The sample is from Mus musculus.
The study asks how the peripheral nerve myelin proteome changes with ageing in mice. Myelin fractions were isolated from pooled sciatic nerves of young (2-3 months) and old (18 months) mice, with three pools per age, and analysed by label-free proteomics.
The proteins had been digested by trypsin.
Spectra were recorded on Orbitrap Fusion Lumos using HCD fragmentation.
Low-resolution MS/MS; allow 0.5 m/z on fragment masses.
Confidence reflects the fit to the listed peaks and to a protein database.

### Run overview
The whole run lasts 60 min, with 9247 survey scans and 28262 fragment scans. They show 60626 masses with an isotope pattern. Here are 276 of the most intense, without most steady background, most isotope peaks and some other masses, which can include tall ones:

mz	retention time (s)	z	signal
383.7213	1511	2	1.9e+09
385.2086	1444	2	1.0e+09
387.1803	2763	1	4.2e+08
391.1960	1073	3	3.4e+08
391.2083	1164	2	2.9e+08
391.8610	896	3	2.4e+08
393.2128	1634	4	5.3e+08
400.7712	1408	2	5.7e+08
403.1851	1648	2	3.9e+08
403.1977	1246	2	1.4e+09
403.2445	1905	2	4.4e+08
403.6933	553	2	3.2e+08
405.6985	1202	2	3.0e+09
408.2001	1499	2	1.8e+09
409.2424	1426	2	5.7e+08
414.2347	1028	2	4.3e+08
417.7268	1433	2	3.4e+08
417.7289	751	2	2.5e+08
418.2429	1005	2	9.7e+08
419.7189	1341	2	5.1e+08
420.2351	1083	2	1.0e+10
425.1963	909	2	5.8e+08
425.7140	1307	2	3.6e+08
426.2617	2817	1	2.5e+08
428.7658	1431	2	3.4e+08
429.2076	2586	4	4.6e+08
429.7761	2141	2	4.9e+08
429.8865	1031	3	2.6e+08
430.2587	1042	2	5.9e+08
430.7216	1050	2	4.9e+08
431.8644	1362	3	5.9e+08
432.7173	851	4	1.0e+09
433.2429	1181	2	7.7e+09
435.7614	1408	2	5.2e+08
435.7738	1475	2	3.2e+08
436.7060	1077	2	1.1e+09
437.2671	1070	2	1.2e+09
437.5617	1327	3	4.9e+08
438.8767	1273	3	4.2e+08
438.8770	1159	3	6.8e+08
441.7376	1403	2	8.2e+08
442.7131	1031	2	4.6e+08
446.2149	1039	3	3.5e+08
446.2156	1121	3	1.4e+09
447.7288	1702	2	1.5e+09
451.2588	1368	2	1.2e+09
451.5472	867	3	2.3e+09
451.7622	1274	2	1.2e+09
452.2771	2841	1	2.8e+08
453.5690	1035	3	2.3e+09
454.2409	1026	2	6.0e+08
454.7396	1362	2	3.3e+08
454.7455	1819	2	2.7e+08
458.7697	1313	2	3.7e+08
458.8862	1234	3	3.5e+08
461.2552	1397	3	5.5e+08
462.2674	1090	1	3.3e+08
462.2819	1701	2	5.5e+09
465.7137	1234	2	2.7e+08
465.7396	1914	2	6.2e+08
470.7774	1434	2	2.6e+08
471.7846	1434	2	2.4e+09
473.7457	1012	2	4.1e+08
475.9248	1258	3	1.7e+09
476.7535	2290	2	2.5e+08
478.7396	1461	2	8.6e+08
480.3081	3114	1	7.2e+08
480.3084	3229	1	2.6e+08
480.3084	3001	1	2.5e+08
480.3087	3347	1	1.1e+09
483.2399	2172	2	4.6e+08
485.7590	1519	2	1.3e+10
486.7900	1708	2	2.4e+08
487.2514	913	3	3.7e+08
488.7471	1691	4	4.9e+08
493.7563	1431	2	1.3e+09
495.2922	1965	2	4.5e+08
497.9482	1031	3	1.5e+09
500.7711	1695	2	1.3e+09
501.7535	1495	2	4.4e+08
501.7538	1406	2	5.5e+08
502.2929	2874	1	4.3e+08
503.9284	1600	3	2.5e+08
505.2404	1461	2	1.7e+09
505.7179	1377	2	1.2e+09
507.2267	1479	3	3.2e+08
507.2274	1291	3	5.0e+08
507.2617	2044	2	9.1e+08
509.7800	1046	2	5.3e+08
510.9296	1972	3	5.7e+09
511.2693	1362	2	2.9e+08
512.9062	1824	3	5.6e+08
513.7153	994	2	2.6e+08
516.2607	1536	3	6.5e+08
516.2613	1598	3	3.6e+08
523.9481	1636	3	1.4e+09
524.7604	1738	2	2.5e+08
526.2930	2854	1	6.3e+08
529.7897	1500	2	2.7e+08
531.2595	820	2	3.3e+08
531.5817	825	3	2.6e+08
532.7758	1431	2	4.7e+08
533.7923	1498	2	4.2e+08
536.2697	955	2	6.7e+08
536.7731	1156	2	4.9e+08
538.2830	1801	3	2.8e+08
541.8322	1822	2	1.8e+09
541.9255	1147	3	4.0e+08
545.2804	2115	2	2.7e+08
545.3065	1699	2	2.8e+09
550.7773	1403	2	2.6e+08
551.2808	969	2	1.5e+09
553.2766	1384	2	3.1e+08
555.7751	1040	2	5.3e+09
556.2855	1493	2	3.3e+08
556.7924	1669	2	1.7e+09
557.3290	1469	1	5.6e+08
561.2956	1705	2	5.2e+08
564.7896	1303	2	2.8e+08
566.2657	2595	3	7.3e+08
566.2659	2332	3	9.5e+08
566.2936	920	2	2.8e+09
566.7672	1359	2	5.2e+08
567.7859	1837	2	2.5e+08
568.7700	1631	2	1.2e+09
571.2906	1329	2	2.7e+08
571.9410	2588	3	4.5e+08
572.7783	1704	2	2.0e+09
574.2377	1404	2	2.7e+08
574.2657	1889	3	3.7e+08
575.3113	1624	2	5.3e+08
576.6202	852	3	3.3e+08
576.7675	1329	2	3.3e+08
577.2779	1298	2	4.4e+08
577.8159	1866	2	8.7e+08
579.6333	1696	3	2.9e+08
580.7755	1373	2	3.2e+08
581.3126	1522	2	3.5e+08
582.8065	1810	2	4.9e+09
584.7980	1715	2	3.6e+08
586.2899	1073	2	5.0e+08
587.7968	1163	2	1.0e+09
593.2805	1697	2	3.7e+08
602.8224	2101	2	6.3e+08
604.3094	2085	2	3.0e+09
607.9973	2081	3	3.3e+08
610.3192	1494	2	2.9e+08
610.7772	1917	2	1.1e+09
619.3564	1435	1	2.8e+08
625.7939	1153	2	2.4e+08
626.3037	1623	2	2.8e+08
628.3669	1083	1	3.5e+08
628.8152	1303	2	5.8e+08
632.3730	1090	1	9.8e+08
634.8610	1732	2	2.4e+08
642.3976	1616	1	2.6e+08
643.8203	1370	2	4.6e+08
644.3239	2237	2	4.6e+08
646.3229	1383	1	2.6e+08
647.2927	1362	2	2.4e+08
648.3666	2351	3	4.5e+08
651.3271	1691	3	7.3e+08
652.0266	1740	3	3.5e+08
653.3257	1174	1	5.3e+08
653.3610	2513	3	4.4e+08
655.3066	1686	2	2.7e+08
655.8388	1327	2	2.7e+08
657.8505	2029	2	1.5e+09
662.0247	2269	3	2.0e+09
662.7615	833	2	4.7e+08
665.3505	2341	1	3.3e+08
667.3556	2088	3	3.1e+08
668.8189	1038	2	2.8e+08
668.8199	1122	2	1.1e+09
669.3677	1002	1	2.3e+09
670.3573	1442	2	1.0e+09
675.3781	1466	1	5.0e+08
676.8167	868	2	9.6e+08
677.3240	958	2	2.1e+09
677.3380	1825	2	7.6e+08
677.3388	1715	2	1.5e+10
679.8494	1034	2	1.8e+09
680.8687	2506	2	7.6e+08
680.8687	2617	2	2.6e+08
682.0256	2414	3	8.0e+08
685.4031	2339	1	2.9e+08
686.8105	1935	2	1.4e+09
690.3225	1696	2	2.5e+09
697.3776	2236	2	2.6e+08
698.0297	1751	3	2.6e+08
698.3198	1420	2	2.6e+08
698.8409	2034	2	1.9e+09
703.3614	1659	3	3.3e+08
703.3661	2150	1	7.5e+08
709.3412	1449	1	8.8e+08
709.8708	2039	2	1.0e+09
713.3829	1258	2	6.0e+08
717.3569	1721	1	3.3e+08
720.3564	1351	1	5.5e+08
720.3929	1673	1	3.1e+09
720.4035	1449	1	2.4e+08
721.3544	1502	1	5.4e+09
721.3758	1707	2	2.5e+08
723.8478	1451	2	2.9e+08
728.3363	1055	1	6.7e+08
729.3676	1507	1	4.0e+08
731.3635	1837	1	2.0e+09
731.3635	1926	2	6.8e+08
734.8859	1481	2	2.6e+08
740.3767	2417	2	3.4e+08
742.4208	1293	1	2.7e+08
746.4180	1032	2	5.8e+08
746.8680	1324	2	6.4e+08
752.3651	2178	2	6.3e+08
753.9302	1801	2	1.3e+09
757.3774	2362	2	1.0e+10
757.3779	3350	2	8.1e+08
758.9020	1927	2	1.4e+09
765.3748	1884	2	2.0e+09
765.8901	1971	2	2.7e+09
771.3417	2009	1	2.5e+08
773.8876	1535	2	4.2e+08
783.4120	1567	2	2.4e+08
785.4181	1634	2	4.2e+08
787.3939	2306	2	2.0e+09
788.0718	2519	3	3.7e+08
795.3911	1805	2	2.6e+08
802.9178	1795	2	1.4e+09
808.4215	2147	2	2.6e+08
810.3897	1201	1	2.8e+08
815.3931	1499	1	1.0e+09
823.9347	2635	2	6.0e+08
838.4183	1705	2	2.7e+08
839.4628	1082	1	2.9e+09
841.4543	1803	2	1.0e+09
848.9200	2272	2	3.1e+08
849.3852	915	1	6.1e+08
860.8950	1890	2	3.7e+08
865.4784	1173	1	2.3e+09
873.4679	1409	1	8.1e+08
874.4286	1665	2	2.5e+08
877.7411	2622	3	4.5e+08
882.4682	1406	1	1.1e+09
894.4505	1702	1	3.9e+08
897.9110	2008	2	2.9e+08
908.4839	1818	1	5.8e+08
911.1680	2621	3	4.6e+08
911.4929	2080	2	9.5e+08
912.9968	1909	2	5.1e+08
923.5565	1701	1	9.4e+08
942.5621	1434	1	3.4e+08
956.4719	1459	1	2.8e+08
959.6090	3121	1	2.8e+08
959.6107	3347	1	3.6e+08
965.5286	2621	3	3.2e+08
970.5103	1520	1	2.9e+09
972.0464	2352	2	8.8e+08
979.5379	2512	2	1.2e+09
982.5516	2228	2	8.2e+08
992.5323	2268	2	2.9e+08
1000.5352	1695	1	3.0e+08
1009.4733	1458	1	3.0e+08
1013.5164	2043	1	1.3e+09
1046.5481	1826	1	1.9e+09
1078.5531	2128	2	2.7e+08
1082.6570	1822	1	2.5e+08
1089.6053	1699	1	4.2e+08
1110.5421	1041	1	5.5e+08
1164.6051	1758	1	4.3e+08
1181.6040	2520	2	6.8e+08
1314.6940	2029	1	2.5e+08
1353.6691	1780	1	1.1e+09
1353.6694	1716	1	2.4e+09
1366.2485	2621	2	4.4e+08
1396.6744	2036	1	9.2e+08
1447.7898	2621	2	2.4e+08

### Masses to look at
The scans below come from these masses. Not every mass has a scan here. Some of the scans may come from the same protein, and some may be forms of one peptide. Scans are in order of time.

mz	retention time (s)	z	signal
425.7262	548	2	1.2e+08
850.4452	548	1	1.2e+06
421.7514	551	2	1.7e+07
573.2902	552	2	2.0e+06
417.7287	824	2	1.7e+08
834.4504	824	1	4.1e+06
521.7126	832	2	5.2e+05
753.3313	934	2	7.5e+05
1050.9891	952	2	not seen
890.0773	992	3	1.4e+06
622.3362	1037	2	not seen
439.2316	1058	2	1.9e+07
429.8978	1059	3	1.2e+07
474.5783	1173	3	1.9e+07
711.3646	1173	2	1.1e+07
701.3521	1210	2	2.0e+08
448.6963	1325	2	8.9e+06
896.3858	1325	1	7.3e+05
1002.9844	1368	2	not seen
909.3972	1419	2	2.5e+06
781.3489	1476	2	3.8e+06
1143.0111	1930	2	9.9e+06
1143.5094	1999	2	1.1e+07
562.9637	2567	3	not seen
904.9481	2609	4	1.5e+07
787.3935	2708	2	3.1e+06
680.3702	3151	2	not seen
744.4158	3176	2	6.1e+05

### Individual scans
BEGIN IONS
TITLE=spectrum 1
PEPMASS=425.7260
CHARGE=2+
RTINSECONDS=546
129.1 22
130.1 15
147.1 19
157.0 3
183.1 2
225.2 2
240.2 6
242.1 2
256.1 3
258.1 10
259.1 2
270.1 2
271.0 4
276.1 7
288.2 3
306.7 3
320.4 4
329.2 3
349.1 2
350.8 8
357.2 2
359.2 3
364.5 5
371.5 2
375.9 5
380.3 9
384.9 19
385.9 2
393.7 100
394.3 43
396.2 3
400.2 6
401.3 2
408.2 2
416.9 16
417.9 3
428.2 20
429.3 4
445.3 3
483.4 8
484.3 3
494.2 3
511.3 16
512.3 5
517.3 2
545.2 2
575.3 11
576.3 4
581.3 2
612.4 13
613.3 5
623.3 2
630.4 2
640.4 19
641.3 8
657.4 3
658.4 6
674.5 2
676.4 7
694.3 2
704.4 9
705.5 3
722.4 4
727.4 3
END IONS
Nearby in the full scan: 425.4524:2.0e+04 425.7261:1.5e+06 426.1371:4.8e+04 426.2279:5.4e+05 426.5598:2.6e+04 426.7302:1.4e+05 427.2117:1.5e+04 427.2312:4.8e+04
Interpretation: RLSAM[Oxidation]EK (firm, 99%)
Ions assigned:
147.1: y1
276.1: y2
494.2: y4
581.3: y5
694.3: y6
270.1: b2
357.2: b3
428.2: b4
575.3: b5
704.4: b6
258.1: y2-H2O
242.1: a2
329.2: a3
129.1: a1 or y1-H2O
416.9: precursor-H2O^2
429.3: b4 isotope
576.3: b5 isotope
705.5: b6 isotope

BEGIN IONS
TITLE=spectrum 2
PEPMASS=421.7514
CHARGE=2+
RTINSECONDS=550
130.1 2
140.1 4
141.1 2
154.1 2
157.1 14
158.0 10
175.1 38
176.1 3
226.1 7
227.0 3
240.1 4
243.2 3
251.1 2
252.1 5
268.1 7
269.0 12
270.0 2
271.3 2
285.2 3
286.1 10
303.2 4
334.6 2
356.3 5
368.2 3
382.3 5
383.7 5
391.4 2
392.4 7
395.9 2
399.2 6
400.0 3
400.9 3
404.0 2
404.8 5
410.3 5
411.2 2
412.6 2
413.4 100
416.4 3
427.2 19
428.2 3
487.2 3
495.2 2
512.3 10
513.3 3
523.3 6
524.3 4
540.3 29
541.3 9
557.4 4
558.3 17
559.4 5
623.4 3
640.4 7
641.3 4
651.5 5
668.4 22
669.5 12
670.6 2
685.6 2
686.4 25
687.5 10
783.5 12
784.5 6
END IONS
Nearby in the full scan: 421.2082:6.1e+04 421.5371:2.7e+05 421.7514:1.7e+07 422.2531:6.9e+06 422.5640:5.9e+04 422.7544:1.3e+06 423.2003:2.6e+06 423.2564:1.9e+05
Interpretation: RQAALQR (firm, 99%)
Ions assigned:
175.1: y1
303.2: y2
416.4: y3
487.2: y4
558.3: y5
686.4: y6
356.3: b3
427.2: b4
540.3: b5
668.4: b6
157.1: y1-H2O
286.1: y2-NH3
268.1: b2-NH3
410.3: b4-NH3
523.3: b5-NH3
512.3: a5
640.4: a6
411.2: b4-NH3 isotope
428.2: b4 isotope
559.4: y5 isotope
669.5: b6 isotope
687.5: y6 isotope

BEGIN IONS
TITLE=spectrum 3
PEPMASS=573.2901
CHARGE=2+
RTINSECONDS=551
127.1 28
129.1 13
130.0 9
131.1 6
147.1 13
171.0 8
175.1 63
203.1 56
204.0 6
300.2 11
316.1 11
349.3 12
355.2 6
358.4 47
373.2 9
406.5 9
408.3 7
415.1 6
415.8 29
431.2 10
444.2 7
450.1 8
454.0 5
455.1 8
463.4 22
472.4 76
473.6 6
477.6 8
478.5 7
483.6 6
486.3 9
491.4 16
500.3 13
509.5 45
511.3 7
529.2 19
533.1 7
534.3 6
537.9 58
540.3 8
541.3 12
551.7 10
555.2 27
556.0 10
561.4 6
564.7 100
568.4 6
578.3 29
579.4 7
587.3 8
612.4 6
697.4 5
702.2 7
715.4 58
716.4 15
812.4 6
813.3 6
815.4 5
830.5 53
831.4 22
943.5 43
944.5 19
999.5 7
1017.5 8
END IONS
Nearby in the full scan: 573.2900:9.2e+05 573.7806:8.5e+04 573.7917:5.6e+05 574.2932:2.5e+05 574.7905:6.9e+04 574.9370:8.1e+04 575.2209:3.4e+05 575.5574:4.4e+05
Interpretation: AMLDHSRSTK (firm, 99%)
Ions assigned:
147.1: y1
491.4: y4
578.3: y5
715.4: y6
358.4: y6^2
830.5: y7
415.8: y7^2
943.5: y8
472.4: y8^2
537.9: y9^2
203.1: b2
316.1: b3
431.2: b4
568.4: b5
999.5: b9
500.3: b9^2
129.1: y1-H2O
561.4: y5-NH3
697.4: y6-H2O
349.3: y6-H2O^2
812.4: y7-H2O
463.4: y8-H2O^2
175.1: a2
540.3: a5
564.7: precursor-H2O^2
579.4: y5 isotope
716.4: y6 isotope
831.4: y7 isotope
944.5: y8 isotope

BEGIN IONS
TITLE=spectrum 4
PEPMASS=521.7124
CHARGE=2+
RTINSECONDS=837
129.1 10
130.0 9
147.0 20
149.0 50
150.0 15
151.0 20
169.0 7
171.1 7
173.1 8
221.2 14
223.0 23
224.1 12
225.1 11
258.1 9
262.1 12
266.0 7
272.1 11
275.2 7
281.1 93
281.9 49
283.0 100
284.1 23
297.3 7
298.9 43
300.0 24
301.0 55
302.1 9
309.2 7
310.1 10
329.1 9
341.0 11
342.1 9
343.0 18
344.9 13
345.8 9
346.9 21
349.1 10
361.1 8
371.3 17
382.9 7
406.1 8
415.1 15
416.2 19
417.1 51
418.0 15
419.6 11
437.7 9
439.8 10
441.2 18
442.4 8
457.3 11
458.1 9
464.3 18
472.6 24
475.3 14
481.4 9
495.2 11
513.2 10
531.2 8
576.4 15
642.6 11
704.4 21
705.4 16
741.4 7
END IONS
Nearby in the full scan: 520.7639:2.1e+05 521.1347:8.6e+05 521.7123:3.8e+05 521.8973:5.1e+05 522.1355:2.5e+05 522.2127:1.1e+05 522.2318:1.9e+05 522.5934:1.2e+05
Interpretation: NM[Oxidation]M[Oxidation]GLDSDK (good, 90%)
Ions assigned:
147.0: y1
349.1: y3
464.3: y4
129.1: y1-H2O
262.1: b2 or y2

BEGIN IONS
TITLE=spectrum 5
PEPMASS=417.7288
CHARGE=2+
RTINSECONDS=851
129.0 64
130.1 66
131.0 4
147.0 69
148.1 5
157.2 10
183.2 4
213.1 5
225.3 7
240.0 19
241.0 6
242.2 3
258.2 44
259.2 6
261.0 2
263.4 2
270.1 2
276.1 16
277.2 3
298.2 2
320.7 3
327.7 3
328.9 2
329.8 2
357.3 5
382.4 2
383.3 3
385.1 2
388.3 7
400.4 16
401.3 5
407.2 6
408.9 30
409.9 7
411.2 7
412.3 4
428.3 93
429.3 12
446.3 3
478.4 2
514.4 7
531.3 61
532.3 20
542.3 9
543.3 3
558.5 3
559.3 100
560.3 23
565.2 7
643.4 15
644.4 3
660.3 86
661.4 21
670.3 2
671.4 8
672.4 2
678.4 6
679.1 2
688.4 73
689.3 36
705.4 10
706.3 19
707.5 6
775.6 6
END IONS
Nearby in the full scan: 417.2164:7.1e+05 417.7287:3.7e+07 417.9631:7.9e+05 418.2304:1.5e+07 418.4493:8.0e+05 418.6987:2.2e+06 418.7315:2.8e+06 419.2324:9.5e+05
Compared with scan 1, the neutral mass is about 15.99 Da lighter. Shared peaks include that scan's b3, b4, y1 and y2. Moved by the same mass: that scan's b5 to 559.3, b6 to 688.4, y4 to 478.4, y5 to 565.2, y6 to 678.4.
Interpretation: RLSAMEK (firm, 99%)
Ions assigned:
147.0: y1
276.1: y2
407.2: y3
478.4: y4
240.0: y4^2
565.2: y5
678.4: y6
357.3: b3
428.3: b4
559.3: b5
688.4: b6
130.1: y1-NH3
258.2: y2-H2O
542.3: b5-NH3
670.3: b6-H2O
671.4: b6-NH3
242.2: a2
129.0: a1 or y1-H2O
408.9: precursor-H2O^2
429.3: b4 isotope
543.3: b5-NH3 isotope
560.3: b5 isotope
672.4: b6-NH3 isotope
689.3: b6 isotope

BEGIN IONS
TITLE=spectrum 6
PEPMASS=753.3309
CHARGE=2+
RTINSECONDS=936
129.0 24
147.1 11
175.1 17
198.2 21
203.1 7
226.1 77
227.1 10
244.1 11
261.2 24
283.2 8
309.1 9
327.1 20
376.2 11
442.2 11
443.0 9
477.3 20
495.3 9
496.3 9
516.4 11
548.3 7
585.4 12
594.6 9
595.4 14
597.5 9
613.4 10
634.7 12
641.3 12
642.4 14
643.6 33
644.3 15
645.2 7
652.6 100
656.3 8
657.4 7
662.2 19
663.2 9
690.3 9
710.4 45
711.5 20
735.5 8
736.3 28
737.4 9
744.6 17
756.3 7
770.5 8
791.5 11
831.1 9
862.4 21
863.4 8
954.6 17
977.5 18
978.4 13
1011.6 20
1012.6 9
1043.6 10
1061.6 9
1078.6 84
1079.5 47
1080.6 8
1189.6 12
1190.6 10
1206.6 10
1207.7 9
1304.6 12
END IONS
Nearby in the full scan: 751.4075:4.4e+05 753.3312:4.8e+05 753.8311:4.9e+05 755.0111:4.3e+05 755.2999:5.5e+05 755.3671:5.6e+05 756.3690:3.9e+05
Interpretation: VCPQTDAENATDNK (firm, 99%)
Ions assigned:
147.1: y1
261.2: y2
376.2: y3
477.3: y4
548.3: y5
662.2: y6
791.5: y7
862.4: y8
977.5: y9
1078.6: y10
1206.6: y11
652.6: y12^2
203.1: b2
644.3: b6
1189.6: y11-NH3
1011.6: b10-H2O
175.1: a2
744.6: precursor-H2O^2
645.2: b6 isotope
663.2: y6 isotope
863.4: y8 isotope
978.4: y9 isotope
1012.6: b10-H2O isotope
1079.5: y10 isotope
1190.6: y11-NH3 isotope
1207.7: y11 isotope

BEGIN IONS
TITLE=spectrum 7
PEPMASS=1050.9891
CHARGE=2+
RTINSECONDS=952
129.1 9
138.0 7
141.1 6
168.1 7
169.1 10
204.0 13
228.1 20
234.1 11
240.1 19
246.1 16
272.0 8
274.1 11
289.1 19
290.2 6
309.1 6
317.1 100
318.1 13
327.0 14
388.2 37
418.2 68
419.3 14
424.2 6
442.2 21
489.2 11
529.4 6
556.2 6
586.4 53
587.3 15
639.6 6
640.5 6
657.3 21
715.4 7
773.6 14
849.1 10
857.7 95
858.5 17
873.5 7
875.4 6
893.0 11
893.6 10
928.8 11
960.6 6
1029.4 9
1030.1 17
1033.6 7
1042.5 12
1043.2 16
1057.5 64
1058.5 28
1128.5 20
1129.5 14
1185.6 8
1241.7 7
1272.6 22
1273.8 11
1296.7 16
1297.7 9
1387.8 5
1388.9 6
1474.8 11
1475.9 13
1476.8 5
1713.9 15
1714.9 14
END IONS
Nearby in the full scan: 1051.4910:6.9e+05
Interpretation: [Carbamyl]-SDAAPAASDSKPSSAEPAPSSK (good, 90%)
Ions assigned:
234.1: y2
418.2: y4
489.2: y5
586.4: y6
715.4: y7
873.5: y9
960.6: y10
1057.5: y11
529.4: y11^2
1185.6: y12
1272.6: y13
1387.8: y14
1474.8: y15
773.6: y16^2
1713.9: y18
857.7: y18^2
893.0: y19^2
928.8: y20^2
246.1: b2
317.1: b3
388.2: b4
556.2: b6
129.1: y1-H2O
228.1: b2-H2O
289.1: a3
419.3: y4 isotope
587.3: y6 isotope
1058.5: y11 isotope
1273.8: y13 isotope
1388.9: y14 isotope
1475.9: y15 isotope
1714.9: y18 isotope

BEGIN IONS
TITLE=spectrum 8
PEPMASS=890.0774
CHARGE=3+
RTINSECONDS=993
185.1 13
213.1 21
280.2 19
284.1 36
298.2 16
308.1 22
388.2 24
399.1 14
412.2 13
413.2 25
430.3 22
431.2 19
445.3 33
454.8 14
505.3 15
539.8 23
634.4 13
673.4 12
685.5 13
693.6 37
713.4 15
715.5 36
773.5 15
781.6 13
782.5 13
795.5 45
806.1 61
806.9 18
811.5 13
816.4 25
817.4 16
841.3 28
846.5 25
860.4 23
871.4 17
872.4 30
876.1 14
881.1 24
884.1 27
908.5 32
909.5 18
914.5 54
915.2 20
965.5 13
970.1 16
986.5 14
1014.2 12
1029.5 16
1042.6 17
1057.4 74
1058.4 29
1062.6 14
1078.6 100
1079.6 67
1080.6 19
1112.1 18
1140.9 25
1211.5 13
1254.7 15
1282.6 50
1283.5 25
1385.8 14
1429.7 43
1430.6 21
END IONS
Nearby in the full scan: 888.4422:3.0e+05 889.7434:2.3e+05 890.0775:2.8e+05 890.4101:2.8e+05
Interpretation: not identified

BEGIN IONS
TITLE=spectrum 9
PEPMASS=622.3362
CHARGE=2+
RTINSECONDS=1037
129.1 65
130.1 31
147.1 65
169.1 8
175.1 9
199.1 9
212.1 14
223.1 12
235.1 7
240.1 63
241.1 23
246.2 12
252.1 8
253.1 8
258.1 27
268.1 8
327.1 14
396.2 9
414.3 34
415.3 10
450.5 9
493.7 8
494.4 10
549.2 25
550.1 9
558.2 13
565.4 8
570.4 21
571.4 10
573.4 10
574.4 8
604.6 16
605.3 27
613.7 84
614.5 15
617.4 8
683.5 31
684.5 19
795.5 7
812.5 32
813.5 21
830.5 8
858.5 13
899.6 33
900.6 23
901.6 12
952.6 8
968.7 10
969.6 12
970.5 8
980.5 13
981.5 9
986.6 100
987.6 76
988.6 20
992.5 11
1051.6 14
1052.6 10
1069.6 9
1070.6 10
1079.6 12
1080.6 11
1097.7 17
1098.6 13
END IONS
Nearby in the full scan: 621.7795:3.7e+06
Interpretation: EQSSELRPAVK (firm, 99%)
Ions assigned:
147.1: y1
246.2: y2
414.3: y4
570.4: y5
683.5: y6
812.5: y7
899.6: y8
450.5: y8^2
986.6: y9
258.1: b2
830.5: b7
129.1: y1-H2O
795.5: y7-NH3
969.6: y9-NH3
240.1: b2-H2O
327.1: b3-H2O
980.5: b9-H2O
1079.6: b10-H2O
1069.6: a10
1097.7: b10 or y10-NH3
613.7: precursor-H2O^2
415.3: y4 isotope
571.4: y5 isotope
813.5: y7 isotope
900.6: y8 isotope
970.5: y9-NH3 isotope
987.6: y9 isotope

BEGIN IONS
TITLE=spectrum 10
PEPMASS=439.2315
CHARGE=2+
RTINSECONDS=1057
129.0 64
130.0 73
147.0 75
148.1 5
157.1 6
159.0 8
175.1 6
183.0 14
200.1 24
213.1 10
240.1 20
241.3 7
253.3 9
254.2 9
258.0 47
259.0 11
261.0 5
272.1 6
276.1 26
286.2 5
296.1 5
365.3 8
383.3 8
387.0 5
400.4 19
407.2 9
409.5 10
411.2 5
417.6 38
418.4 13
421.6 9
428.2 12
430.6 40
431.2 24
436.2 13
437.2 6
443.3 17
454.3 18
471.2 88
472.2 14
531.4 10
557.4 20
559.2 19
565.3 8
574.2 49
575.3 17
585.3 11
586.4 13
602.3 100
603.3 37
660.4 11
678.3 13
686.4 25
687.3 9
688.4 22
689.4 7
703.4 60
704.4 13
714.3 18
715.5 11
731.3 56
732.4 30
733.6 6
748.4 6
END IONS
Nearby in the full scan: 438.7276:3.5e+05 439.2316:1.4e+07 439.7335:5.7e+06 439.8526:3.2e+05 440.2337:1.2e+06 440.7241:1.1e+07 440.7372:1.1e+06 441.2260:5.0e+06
Compared with scan 5, this peptide measures about 43.01 Da heavier. Recurring here: that scan's y1, y2, y3, y5 and y6. Moved by the same mass: that scan's b3 to 400.4, b4 to 471.2, b5 to 602.3, b6 to 731.3.
Interpretation: [Carbamyl]-RLSAMEK (good, 90%)
Ions assigned:
147.0: y1
276.1: y2
407.2: y3
565.3: y5
678.3: y6
200.1: b1
400.4: b3
471.2: b4
602.3: b5
731.3: b6
129.0: y1-H2O
660.4: y6-H2O
296.1: b2-NH3
383.3: b3-NH3
454.3: b4-NH3
585.3: b5-NH3
714.3: b6-NH3
443.3: a4
430.6: precursor-H2O^2
472.2: b4 isotope
603.3: b5 isotope
732.4: b6 isotope

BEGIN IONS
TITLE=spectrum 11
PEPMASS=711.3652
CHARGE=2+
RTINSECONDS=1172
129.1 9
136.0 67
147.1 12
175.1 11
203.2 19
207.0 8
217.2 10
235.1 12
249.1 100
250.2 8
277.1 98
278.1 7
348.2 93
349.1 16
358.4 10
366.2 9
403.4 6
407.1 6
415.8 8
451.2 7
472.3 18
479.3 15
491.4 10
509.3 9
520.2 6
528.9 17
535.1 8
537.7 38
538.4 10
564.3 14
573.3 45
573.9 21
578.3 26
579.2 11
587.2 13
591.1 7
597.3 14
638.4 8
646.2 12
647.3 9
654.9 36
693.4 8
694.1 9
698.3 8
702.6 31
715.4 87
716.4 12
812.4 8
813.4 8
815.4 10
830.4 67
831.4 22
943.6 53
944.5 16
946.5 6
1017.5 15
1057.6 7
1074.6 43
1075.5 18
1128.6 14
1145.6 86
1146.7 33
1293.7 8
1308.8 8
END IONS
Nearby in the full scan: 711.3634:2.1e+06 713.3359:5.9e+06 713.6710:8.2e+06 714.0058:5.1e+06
Against scan 3, the neutral mass is about 276.15 Da heavier. Recurring here: that scan's y5, y6, y6^2, y7, y7^2, y8, y8^2 and y9^2. Shifted by that mass, divided by the ion's charge: that scan's b2 to 479.3 (b4 here), b9^2 to 638.4 (b11^2 here).
Interpretation: LYAMLDHSRSTK (firm, 99%)
Ions assigned:
147.1: y1
491.4: y4
578.3: y5
715.4: y6
358.4: y6^2
830.4: y7
415.8: y7^2
943.6: y8
472.3: y8^2
1074.6: y9
537.7: y9^2
1145.6: y10
573.3: y10^2
1308.8: y11
654.9: y11^2
277.1: b2
348.2: b3
479.3: b4
638.4: b11^2
129.1: y1-H2O
812.4: y7-H2O
813.4: y7-NH3
1057.6: y9-NH3
528.9: y9-H2O^2
1128.6: y10-NH3
249.1: a2
451.2: a4
564.3: a5
702.6: precursor-H2O^2
136.0: Y immonium
579.2: y5 isotope
716.4: y6 isotope
831.4: y7 isotope
944.5: y8 isotope
1075.5: y9 isotope
1146.7: y10 isotope

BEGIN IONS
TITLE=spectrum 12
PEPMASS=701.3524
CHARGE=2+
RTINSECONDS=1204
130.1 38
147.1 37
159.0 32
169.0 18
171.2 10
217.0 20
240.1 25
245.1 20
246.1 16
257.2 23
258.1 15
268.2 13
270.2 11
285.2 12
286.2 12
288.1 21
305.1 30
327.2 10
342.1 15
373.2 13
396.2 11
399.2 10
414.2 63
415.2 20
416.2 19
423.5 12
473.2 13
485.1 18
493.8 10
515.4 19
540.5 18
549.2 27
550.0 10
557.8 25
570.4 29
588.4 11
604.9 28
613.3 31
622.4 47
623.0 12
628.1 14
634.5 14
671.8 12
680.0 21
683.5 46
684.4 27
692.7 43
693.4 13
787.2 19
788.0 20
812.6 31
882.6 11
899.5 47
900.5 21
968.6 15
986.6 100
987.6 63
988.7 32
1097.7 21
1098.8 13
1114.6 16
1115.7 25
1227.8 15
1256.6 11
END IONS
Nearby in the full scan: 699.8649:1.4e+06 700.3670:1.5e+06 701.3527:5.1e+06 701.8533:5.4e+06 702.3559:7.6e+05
Against scan 9, the neutral mass is about 158.03 Da heavier. Recurring here: scan 9's y1, y4, y5, y6, y7, y8 and y9. Moved by the same mass: that scan's b2 to 416.2 (b3 here).
Interpretation: [Carbamyl]-DEQSSELRPAVK (good, 90%)
Ions assigned:
147.1: y1
414.2: y4
570.4: y5
683.5: y6
812.6: y7
899.5: y8
986.6: y9
493.8: y9^2
1114.6: y10
557.8: y10^2
622.4: y11^2
159.0: b1
288.1: b2
416.2: b3
130.1: y1-NH3
396.2: y4-H2O
882.6: y8-NH3
968.6: y9-H2O
399.2: b3-NH3
692.7: precursor-H2O^2
415.2: y4 isotope
900.5: y8 isotope
987.6: y9 isotope

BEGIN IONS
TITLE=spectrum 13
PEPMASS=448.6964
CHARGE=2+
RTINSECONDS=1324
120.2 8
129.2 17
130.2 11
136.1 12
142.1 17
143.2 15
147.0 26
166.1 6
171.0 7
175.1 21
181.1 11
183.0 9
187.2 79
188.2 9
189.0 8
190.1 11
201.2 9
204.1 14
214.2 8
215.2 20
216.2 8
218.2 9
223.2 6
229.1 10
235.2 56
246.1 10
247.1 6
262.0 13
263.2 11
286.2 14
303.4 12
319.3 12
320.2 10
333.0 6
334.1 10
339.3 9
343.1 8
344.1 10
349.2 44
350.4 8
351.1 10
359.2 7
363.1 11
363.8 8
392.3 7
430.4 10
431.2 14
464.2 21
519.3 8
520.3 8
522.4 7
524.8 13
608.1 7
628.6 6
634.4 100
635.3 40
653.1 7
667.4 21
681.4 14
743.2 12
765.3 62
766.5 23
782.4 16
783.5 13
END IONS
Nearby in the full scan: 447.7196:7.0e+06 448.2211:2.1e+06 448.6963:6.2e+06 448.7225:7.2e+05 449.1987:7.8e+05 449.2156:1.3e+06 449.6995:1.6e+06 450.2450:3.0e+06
Relative to scan 4, the neutral mass is about 146.03 Da lighter. Recurring here: scan 4's y1, y3 and y4.
Interpretation: MMGLDSDK (firm, 99%)
Ions assigned:
147.0: y1
262.0: y2
349.2: y3
464.2: y4
634.4: y6
765.3: y7
235.2: a2
766.5: y7 isotope

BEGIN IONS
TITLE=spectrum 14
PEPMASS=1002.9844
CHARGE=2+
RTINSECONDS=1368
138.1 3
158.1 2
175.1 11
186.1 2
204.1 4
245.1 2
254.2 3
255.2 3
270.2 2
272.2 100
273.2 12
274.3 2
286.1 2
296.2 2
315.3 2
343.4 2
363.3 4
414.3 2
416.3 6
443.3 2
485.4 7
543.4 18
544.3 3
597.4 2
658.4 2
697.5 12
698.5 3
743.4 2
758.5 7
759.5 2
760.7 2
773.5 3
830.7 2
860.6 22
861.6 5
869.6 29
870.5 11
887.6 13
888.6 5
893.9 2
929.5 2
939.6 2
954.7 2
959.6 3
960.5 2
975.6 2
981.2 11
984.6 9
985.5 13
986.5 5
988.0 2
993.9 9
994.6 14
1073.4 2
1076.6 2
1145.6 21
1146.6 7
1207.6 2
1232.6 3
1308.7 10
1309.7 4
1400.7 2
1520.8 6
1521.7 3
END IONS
Interpretation: ATVGRPDTMTDSPALETSR (firm, 99%)
Ions assigned:
175.1: y1
363.3: y3
773.5: y7
860.6: y8
1308.7: y12
1520.8: y14
272.2: b3
485.4: b5
697.5: b7
929.5: b9
1145.6: b11
1232.6: b12
1400.7: b14
658.4: y6-H2O
254.2: b3-H2O
255.2: b3-NH3
993.9: precursor-H2O^2
698.5: b7 isotope
861.6: y8 isotope
1146.6: b11 isotope
1309.7: y12 isotope
1521.7: y14 isotope

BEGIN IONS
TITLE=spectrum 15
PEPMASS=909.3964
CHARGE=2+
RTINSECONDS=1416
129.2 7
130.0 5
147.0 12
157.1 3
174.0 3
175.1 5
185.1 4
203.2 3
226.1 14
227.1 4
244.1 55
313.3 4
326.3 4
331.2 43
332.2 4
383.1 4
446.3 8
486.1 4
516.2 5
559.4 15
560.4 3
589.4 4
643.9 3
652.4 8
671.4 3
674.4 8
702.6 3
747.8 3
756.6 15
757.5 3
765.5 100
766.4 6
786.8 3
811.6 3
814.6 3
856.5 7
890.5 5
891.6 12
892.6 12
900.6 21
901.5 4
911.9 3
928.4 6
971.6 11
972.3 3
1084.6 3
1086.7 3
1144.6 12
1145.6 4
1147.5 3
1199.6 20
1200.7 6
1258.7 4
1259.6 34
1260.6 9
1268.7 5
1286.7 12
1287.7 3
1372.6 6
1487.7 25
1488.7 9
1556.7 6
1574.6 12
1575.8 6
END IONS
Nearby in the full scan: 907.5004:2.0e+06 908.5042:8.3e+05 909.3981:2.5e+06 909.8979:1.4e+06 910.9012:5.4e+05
Interpretation: [Acetyl]-MDPERQETDDIDSPK (firm, 99%)
Ions assigned:
147.0: y1
244.1: y2
331.2: y3
446.3: y4
559.4: y5
674.4: y6
890.5: y8
1147.5: y10
652.4: y11^2
765.5: y13^2
174.0: b1
671.4: b5
928.4: b7
1144.6: b9
1259.6: b10
1372.6: b11
1487.7: b12
1574.6: b13
129.2: y1-H2O
226.1: y2-H2O
313.3: y3-H2O
1286.7: y11-NH3
756.6: y13-H2O^2
1556.7: b13-H2O
900.6: precursor-H2O^2
560.4: y5 isotope
1145.6: b9 isotope
1260.6: b10 isotope
1287.7: y11-NH3 isotope
1488.7: b12 isotope
1575.8: b13 isotope

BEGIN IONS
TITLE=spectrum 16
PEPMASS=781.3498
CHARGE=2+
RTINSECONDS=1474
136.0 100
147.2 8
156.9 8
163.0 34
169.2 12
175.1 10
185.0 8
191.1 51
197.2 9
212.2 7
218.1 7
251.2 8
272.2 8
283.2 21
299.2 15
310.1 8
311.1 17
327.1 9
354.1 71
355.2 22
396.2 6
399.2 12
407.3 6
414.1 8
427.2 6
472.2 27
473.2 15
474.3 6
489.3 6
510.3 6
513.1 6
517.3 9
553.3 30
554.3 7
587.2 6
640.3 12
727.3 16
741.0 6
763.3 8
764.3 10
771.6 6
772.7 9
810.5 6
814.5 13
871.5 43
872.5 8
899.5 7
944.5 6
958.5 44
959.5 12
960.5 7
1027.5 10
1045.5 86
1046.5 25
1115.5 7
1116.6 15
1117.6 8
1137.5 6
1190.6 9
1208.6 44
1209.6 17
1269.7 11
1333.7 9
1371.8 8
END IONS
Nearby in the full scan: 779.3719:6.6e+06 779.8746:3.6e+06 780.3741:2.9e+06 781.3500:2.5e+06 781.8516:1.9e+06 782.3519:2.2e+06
Interpretation: [Carbamyl]-FYYSSGSSSPTHAK (good, 85%)
Ions assigned:
147.2: y1
218.1: y2
355.2: y3
553.3: y5
640.3: y6
727.3: y7
814.5: y8
871.5: y9
958.5: y10
1045.5: y11
1208.6: y12
1371.8: y13
191.1: b1
354.1: b2
517.3: b3
1027.5: y11-H2O
1190.6: y12-H2O
587.2: b4-NH3
163.0: a1
489.3: a3
136.0: Y immonium
554.3: y5 isotope
872.5: y9 isotope
959.5: y10 isotope
1046.5: y11 isotope
1209.6: y12 isotope

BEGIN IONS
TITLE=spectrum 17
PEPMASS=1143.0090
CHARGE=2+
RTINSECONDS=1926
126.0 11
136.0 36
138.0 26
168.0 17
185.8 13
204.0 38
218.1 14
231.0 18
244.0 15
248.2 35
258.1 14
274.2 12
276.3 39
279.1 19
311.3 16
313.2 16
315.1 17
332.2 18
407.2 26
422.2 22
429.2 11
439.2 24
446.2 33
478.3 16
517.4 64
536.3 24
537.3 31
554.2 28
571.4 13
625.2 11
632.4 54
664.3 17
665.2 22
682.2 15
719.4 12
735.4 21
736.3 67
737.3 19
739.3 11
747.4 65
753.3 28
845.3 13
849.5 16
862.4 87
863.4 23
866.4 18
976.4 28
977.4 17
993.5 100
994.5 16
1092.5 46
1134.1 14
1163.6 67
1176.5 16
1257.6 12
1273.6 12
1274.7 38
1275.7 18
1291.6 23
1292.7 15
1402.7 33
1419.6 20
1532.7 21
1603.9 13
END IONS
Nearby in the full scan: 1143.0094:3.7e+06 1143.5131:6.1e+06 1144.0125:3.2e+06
Interpretation: QFYDQALQQAVMDDDANNAK (firm, 99%)
Ions assigned:
218.1: y2
332.2: y3
446.2: y4
517.4: y5
632.4: y6
747.4: y7
862.4: y8
993.5: y9
1092.5: y10
1163.6: y11
1291.6: y12
1419.6: y13
1532.7: y14
1603.9: y15
276.3: b2
439.2: b3
554.2: b4
682.2: b5
753.3: b6
866.4: b7
994.5: b8
1292.7: b11
1273.6: y12-H2O
1402.7: y13-NH3
422.2: b3-NH3
536.3: b4-H2O
537.3: b4-NH3
664.3: b5-H2O
665.2: b5-NH3
735.4: b6-H2O
736.3: b6-NH3
849.5: b7-NH3
1176.5: b10-NH3
1274.7: b11-H2O
248.2: a2
976.4: y9-NH3 or b8-H2O
1134.1: precursor-H2O^2
136.0: Y immonium
737.3: b6-NH3 isotope
863.4: y8 isotope

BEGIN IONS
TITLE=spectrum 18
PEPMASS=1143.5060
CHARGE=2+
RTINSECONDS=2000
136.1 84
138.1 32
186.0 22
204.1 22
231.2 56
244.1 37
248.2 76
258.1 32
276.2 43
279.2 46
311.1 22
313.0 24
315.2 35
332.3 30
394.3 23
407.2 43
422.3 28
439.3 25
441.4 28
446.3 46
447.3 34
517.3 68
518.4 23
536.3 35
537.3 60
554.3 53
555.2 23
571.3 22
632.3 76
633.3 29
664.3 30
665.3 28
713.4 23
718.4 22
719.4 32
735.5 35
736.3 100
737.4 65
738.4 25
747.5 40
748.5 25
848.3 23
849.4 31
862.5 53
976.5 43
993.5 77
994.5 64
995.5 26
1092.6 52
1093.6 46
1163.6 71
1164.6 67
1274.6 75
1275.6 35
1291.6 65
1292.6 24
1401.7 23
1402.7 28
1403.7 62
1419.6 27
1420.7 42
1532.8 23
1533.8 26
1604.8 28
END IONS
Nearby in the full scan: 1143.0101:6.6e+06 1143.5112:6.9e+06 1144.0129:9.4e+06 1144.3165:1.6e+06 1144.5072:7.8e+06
Interpretation: QFYDQALQQAVMDDDANNAK as its M+1 isotope (tentative, 40%); QFYDQALQ[Deamidated]QAVMDDDANNAK (speculative, 30%); QFYDQALQQ[Deamidated]AVMDDDANNAK (speculative, 15%)
Ions assigned, assuming the first:
332.3: y3
446.3: y4
517.3: y5
632.3: y6
747.5: y7
862.5: y8
993.5: y9
1092.6: y10
1163.6: y11
1291.6: y12
1419.6: y13
1532.8: y14
276.2: b2
439.3: b3
554.3: b4
1401.7: y13-H2O
1402.7: y13-NH3
422.3: b3-NH3
536.3: b4-H2O
537.3: b4-NH3
664.3: b5-H2O
736.3: b6-NH3
848.3: b7-H2O
849.4: b7-NH3
976.5: b8-H2O
248.2: a2
136.1: Y immonium
518.4: y5 isotope
555.2: b4 isotope
633.3: y6 isotope
748.5: y7 isotope
1533.8: y14 isotope

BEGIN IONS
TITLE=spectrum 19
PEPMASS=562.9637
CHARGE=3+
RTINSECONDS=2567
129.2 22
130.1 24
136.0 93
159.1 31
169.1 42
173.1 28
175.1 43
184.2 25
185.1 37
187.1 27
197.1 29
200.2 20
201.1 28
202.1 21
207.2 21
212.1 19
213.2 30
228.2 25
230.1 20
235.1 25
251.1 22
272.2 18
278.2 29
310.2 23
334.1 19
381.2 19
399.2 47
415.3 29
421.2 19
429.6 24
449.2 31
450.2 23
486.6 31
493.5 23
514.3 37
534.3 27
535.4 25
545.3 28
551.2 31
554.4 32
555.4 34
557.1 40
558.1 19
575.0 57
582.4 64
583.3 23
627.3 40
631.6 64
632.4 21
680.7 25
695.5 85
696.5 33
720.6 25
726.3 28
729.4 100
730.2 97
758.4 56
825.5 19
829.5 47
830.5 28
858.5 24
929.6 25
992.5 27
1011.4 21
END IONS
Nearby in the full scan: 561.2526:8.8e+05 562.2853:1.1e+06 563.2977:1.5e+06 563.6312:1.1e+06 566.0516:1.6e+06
Interpretation: RQTPVLYAMLDHSR (firm, 99%)
Ions assigned:
175.1: y1
399.2: y3
200.2: y3^2
514.3: y4
627.3: y5
758.4: y6
829.5: y7
415.3: y7^2
992.5: y8
582.4: b5
695.5: b6
858.5: b7
929.6: b8
381.2: y3-H2O
129.2: a1
557.1: precursor-H2O^3
136.0: Y immonium
583.3: b5 isotope
696.5: b6 isotope
830.5: y7 isotope

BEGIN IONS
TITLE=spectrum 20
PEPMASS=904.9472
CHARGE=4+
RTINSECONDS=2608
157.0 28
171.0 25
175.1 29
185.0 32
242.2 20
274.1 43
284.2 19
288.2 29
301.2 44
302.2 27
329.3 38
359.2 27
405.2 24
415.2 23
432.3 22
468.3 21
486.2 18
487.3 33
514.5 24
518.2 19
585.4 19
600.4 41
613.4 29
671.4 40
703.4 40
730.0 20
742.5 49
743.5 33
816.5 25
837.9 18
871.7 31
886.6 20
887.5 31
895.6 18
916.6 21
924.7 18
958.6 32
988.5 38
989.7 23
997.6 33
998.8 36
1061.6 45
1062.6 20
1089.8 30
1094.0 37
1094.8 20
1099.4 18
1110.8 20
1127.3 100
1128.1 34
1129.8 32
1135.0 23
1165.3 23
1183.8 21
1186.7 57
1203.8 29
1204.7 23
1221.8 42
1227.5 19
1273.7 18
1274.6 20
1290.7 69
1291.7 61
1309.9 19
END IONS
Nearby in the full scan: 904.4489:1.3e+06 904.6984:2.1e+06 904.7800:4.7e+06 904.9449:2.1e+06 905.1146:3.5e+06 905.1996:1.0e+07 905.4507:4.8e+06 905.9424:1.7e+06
Interpretation: LADDVDLEQVANETHGHVGADLAALCSEAALQAIR as its M+1 isotope (fair, 80%)
Ions assigned:
175.1: y1
288.2: y2
359.2: y3
487.3: y4
600.4: y5
671.4: y6
742.5: y7
871.7: y8
958.6: y9
1061.6: y10
886.6: y18^2
185.0: b2
415.2: b4
514.5: b5
1094.0: b21^2
1221.8: b24^2
1062.6: y10 isotope

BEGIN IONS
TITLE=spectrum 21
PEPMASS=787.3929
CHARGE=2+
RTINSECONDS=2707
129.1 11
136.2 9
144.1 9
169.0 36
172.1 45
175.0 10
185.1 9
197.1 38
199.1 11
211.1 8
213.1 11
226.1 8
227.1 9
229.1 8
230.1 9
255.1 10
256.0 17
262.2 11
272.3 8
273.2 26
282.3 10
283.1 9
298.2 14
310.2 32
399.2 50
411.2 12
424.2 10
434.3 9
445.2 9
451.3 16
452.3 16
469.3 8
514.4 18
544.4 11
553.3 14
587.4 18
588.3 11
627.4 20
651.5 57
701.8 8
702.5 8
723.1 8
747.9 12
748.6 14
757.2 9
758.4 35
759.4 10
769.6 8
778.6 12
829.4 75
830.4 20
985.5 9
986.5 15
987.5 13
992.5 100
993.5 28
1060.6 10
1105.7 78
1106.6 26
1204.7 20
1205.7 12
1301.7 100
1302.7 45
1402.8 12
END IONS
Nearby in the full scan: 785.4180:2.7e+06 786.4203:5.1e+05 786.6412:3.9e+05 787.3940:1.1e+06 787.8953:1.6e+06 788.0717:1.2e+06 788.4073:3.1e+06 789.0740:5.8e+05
Compared with scan 19, this peptide measures about 113.10 Da lighter. Shared peaks include that scan's y1, y3, y4, y5, y6, y7 and y8. Moved by the same mass: scan 19's b5 to 469.3 (b4 here).
Interpretation: [Carbamyl]-QTPVLYAMLDHSR (fair, 80%)
Ions assigned:
175.0: y1
262.2: y2
399.2: y3
514.4: y4
627.4: y5
758.4: y6
829.4: y7
992.5: y8
1105.7: y9
553.3: y9^2
1204.7: y10
1301.7: y11
651.5: y11^2
1402.8: y12
701.8: y12^2
172.1: b1
273.2: b2
469.3: b4
1060.6: b9
255.1: b2-H2O
451.3: b4-H2O
452.3: b4-NH3
144.1: a1
778.6: precursor-H2O^2
136.2: Y immonium
759.4: y6 isotope
830.4: y7 isotope
993.5: y8 isotope
1106.6: y9 isotope
1205.7: y10 isotope
1302.7: y11 isotope

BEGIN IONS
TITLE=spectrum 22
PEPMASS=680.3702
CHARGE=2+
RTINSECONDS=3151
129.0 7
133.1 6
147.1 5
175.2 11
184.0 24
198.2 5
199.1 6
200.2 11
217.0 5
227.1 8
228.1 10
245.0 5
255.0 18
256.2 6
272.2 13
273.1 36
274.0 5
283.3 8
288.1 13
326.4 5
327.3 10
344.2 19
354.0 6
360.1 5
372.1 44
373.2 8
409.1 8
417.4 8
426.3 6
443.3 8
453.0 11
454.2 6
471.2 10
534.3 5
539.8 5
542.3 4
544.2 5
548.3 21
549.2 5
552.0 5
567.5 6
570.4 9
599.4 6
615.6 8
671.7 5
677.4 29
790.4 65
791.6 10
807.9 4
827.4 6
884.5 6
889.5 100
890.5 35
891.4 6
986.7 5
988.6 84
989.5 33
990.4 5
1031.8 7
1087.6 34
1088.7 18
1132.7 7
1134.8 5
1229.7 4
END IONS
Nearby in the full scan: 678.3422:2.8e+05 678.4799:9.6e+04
Interpretation: GSQVVVIEMELR (firm, 99%)
Ions assigned:
175.2: y1
288.1: y2
417.4: y3
548.3: y4
677.4: y5
790.4: y6
889.5: y7
988.6: y8
1087.6: y9
544.2: y9^2
273.1: b3
372.1: b4
471.2: b5
570.4: b6
255.0: b3-H2O
344.2: a4
443.3: a5
542.3: a6
373.2: b4 isotope
549.2: y4 isotope
791.6: y6 isotope
890.5: y7 isotope
989.5: y8 isotope
1088.7: y9 isotope

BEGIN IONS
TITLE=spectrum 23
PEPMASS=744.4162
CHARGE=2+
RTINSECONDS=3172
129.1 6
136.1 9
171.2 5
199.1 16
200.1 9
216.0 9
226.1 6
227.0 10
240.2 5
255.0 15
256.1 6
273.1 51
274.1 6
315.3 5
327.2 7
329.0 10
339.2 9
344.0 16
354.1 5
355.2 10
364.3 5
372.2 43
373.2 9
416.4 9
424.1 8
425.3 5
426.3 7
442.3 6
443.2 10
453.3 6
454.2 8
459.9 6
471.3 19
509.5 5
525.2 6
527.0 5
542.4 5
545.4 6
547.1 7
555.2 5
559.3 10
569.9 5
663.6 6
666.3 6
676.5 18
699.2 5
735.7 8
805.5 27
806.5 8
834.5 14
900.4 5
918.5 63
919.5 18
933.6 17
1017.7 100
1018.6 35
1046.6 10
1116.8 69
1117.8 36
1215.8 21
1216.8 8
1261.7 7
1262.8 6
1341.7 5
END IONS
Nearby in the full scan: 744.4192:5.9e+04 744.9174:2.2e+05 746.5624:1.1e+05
Compared with scan 22, the neutral mass is about 128.09 Da heavier. The peaks in common include scan 22's b3, b4 and b5. Moved by the same mass: scan 22's y2 to 416.4 (y3 here), y3 to 545.4 (y4 here), y4 to 676.5 (y5 here), y5 to 805.5 (y6 here), y6 to 918.5 (y7 here).
Interpretation: GSQVVVIEMELRK (firm, 99%)
Ions assigned:
416.4: y3
545.4: y4
676.5: y5
805.5: y6
918.5: y7
459.9: y7^2
1017.7: y8
509.5: y8^2
1116.8: y9
559.3: y9^2
1215.8: y10
273.1: b3
372.2: b4
471.3: b5
1341.7: b12
129.1: y1-H2O
354.1: b4-H2O
355.2: b4-NH3
453.3: b5-H2O
454.2: b5-NH3
443.2: a5
542.4: a6
735.7: precursor-H2O^2
373.2: b4 isotope
806.5: y6 isotope
919.5: y7 isotope
1018.6: y8 isotope
1117.8: y9 isotope
1216.8: y10 isotope

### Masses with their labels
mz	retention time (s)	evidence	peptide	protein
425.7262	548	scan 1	RLSAM[Oxidation]EK	Mpz
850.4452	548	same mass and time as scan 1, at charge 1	RLSAM[Oxidation]EK	Mpz
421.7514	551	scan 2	RQAALQR	Mpz
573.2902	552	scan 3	AMLDHSRSTK	Mpz
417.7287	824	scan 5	RLSAMEK	Mpz
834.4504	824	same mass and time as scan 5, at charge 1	RLSAMEK	Mpz
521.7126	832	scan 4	NM[Oxidation]M[Oxidation]GLDSDK	Mpz
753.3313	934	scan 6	VCPQTDAENATDNK	Kif21a
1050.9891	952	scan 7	[Carbamyl]-SDAAPAASDSKPSSAEPAPSSK	Basp1
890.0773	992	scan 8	unlabelled	-
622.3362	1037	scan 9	EQSSELRPAVK	Mpz
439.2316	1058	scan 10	[Carbamyl]-RLSAMEK	Mpz
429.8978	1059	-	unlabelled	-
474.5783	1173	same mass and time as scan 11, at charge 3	LYAMLDHSRSTK	Mpz
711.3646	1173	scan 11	LYAMLDHSRSTK	Mpz
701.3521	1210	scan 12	[Carbamyl]-DEQSSELRPAVK	Mpz
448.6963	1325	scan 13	MMGLDSDK	Mpz
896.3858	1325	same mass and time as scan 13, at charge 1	MMGLDSDK	Mpz
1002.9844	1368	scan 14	ATVGRPDTMTDSPALETSR	Septin3
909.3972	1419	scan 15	[Acetyl]-MDPERQETDDIDSPK	a variant or close relative of Limch1
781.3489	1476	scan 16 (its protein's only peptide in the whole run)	[Carbamyl]-FYYSSGSSSPTHAK	Cldn11 (rests on one peptide)
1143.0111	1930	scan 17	QFYDQALQQAVMDDDANNAK	Cd81
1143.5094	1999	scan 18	QFYDQALQQAVMDDDANNAK as its M+1 isotope (modification uncertain)	Cd81
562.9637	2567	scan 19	RQTPVLYAMLDHSR	Mpz
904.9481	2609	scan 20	LADDVDLEQVANETHGHVGADLAALCSEAALQAIR as its M+1 isotope (uncertain)	Vcp, if the peptide is right
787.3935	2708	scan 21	[Carbamyl]-QTPVLYAMLDHSR (uncertain)	Mpz, if the peptide is right
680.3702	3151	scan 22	GSQVVVIEMELR	Mpz
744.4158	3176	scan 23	GSQVVVIEMELRK	Mpz

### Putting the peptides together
- Scans 1, 2, 3, 4, 5, 9, 10, 11, 12, 13, 19, 22 and 23: 11 peptides of Myelin protein P0 (Mpz, A0A5F8MPM4). These scans cover residues 186-199, 214-230, 267-291 and 304-312 of its 312 residues. Scan 21 may belong here too.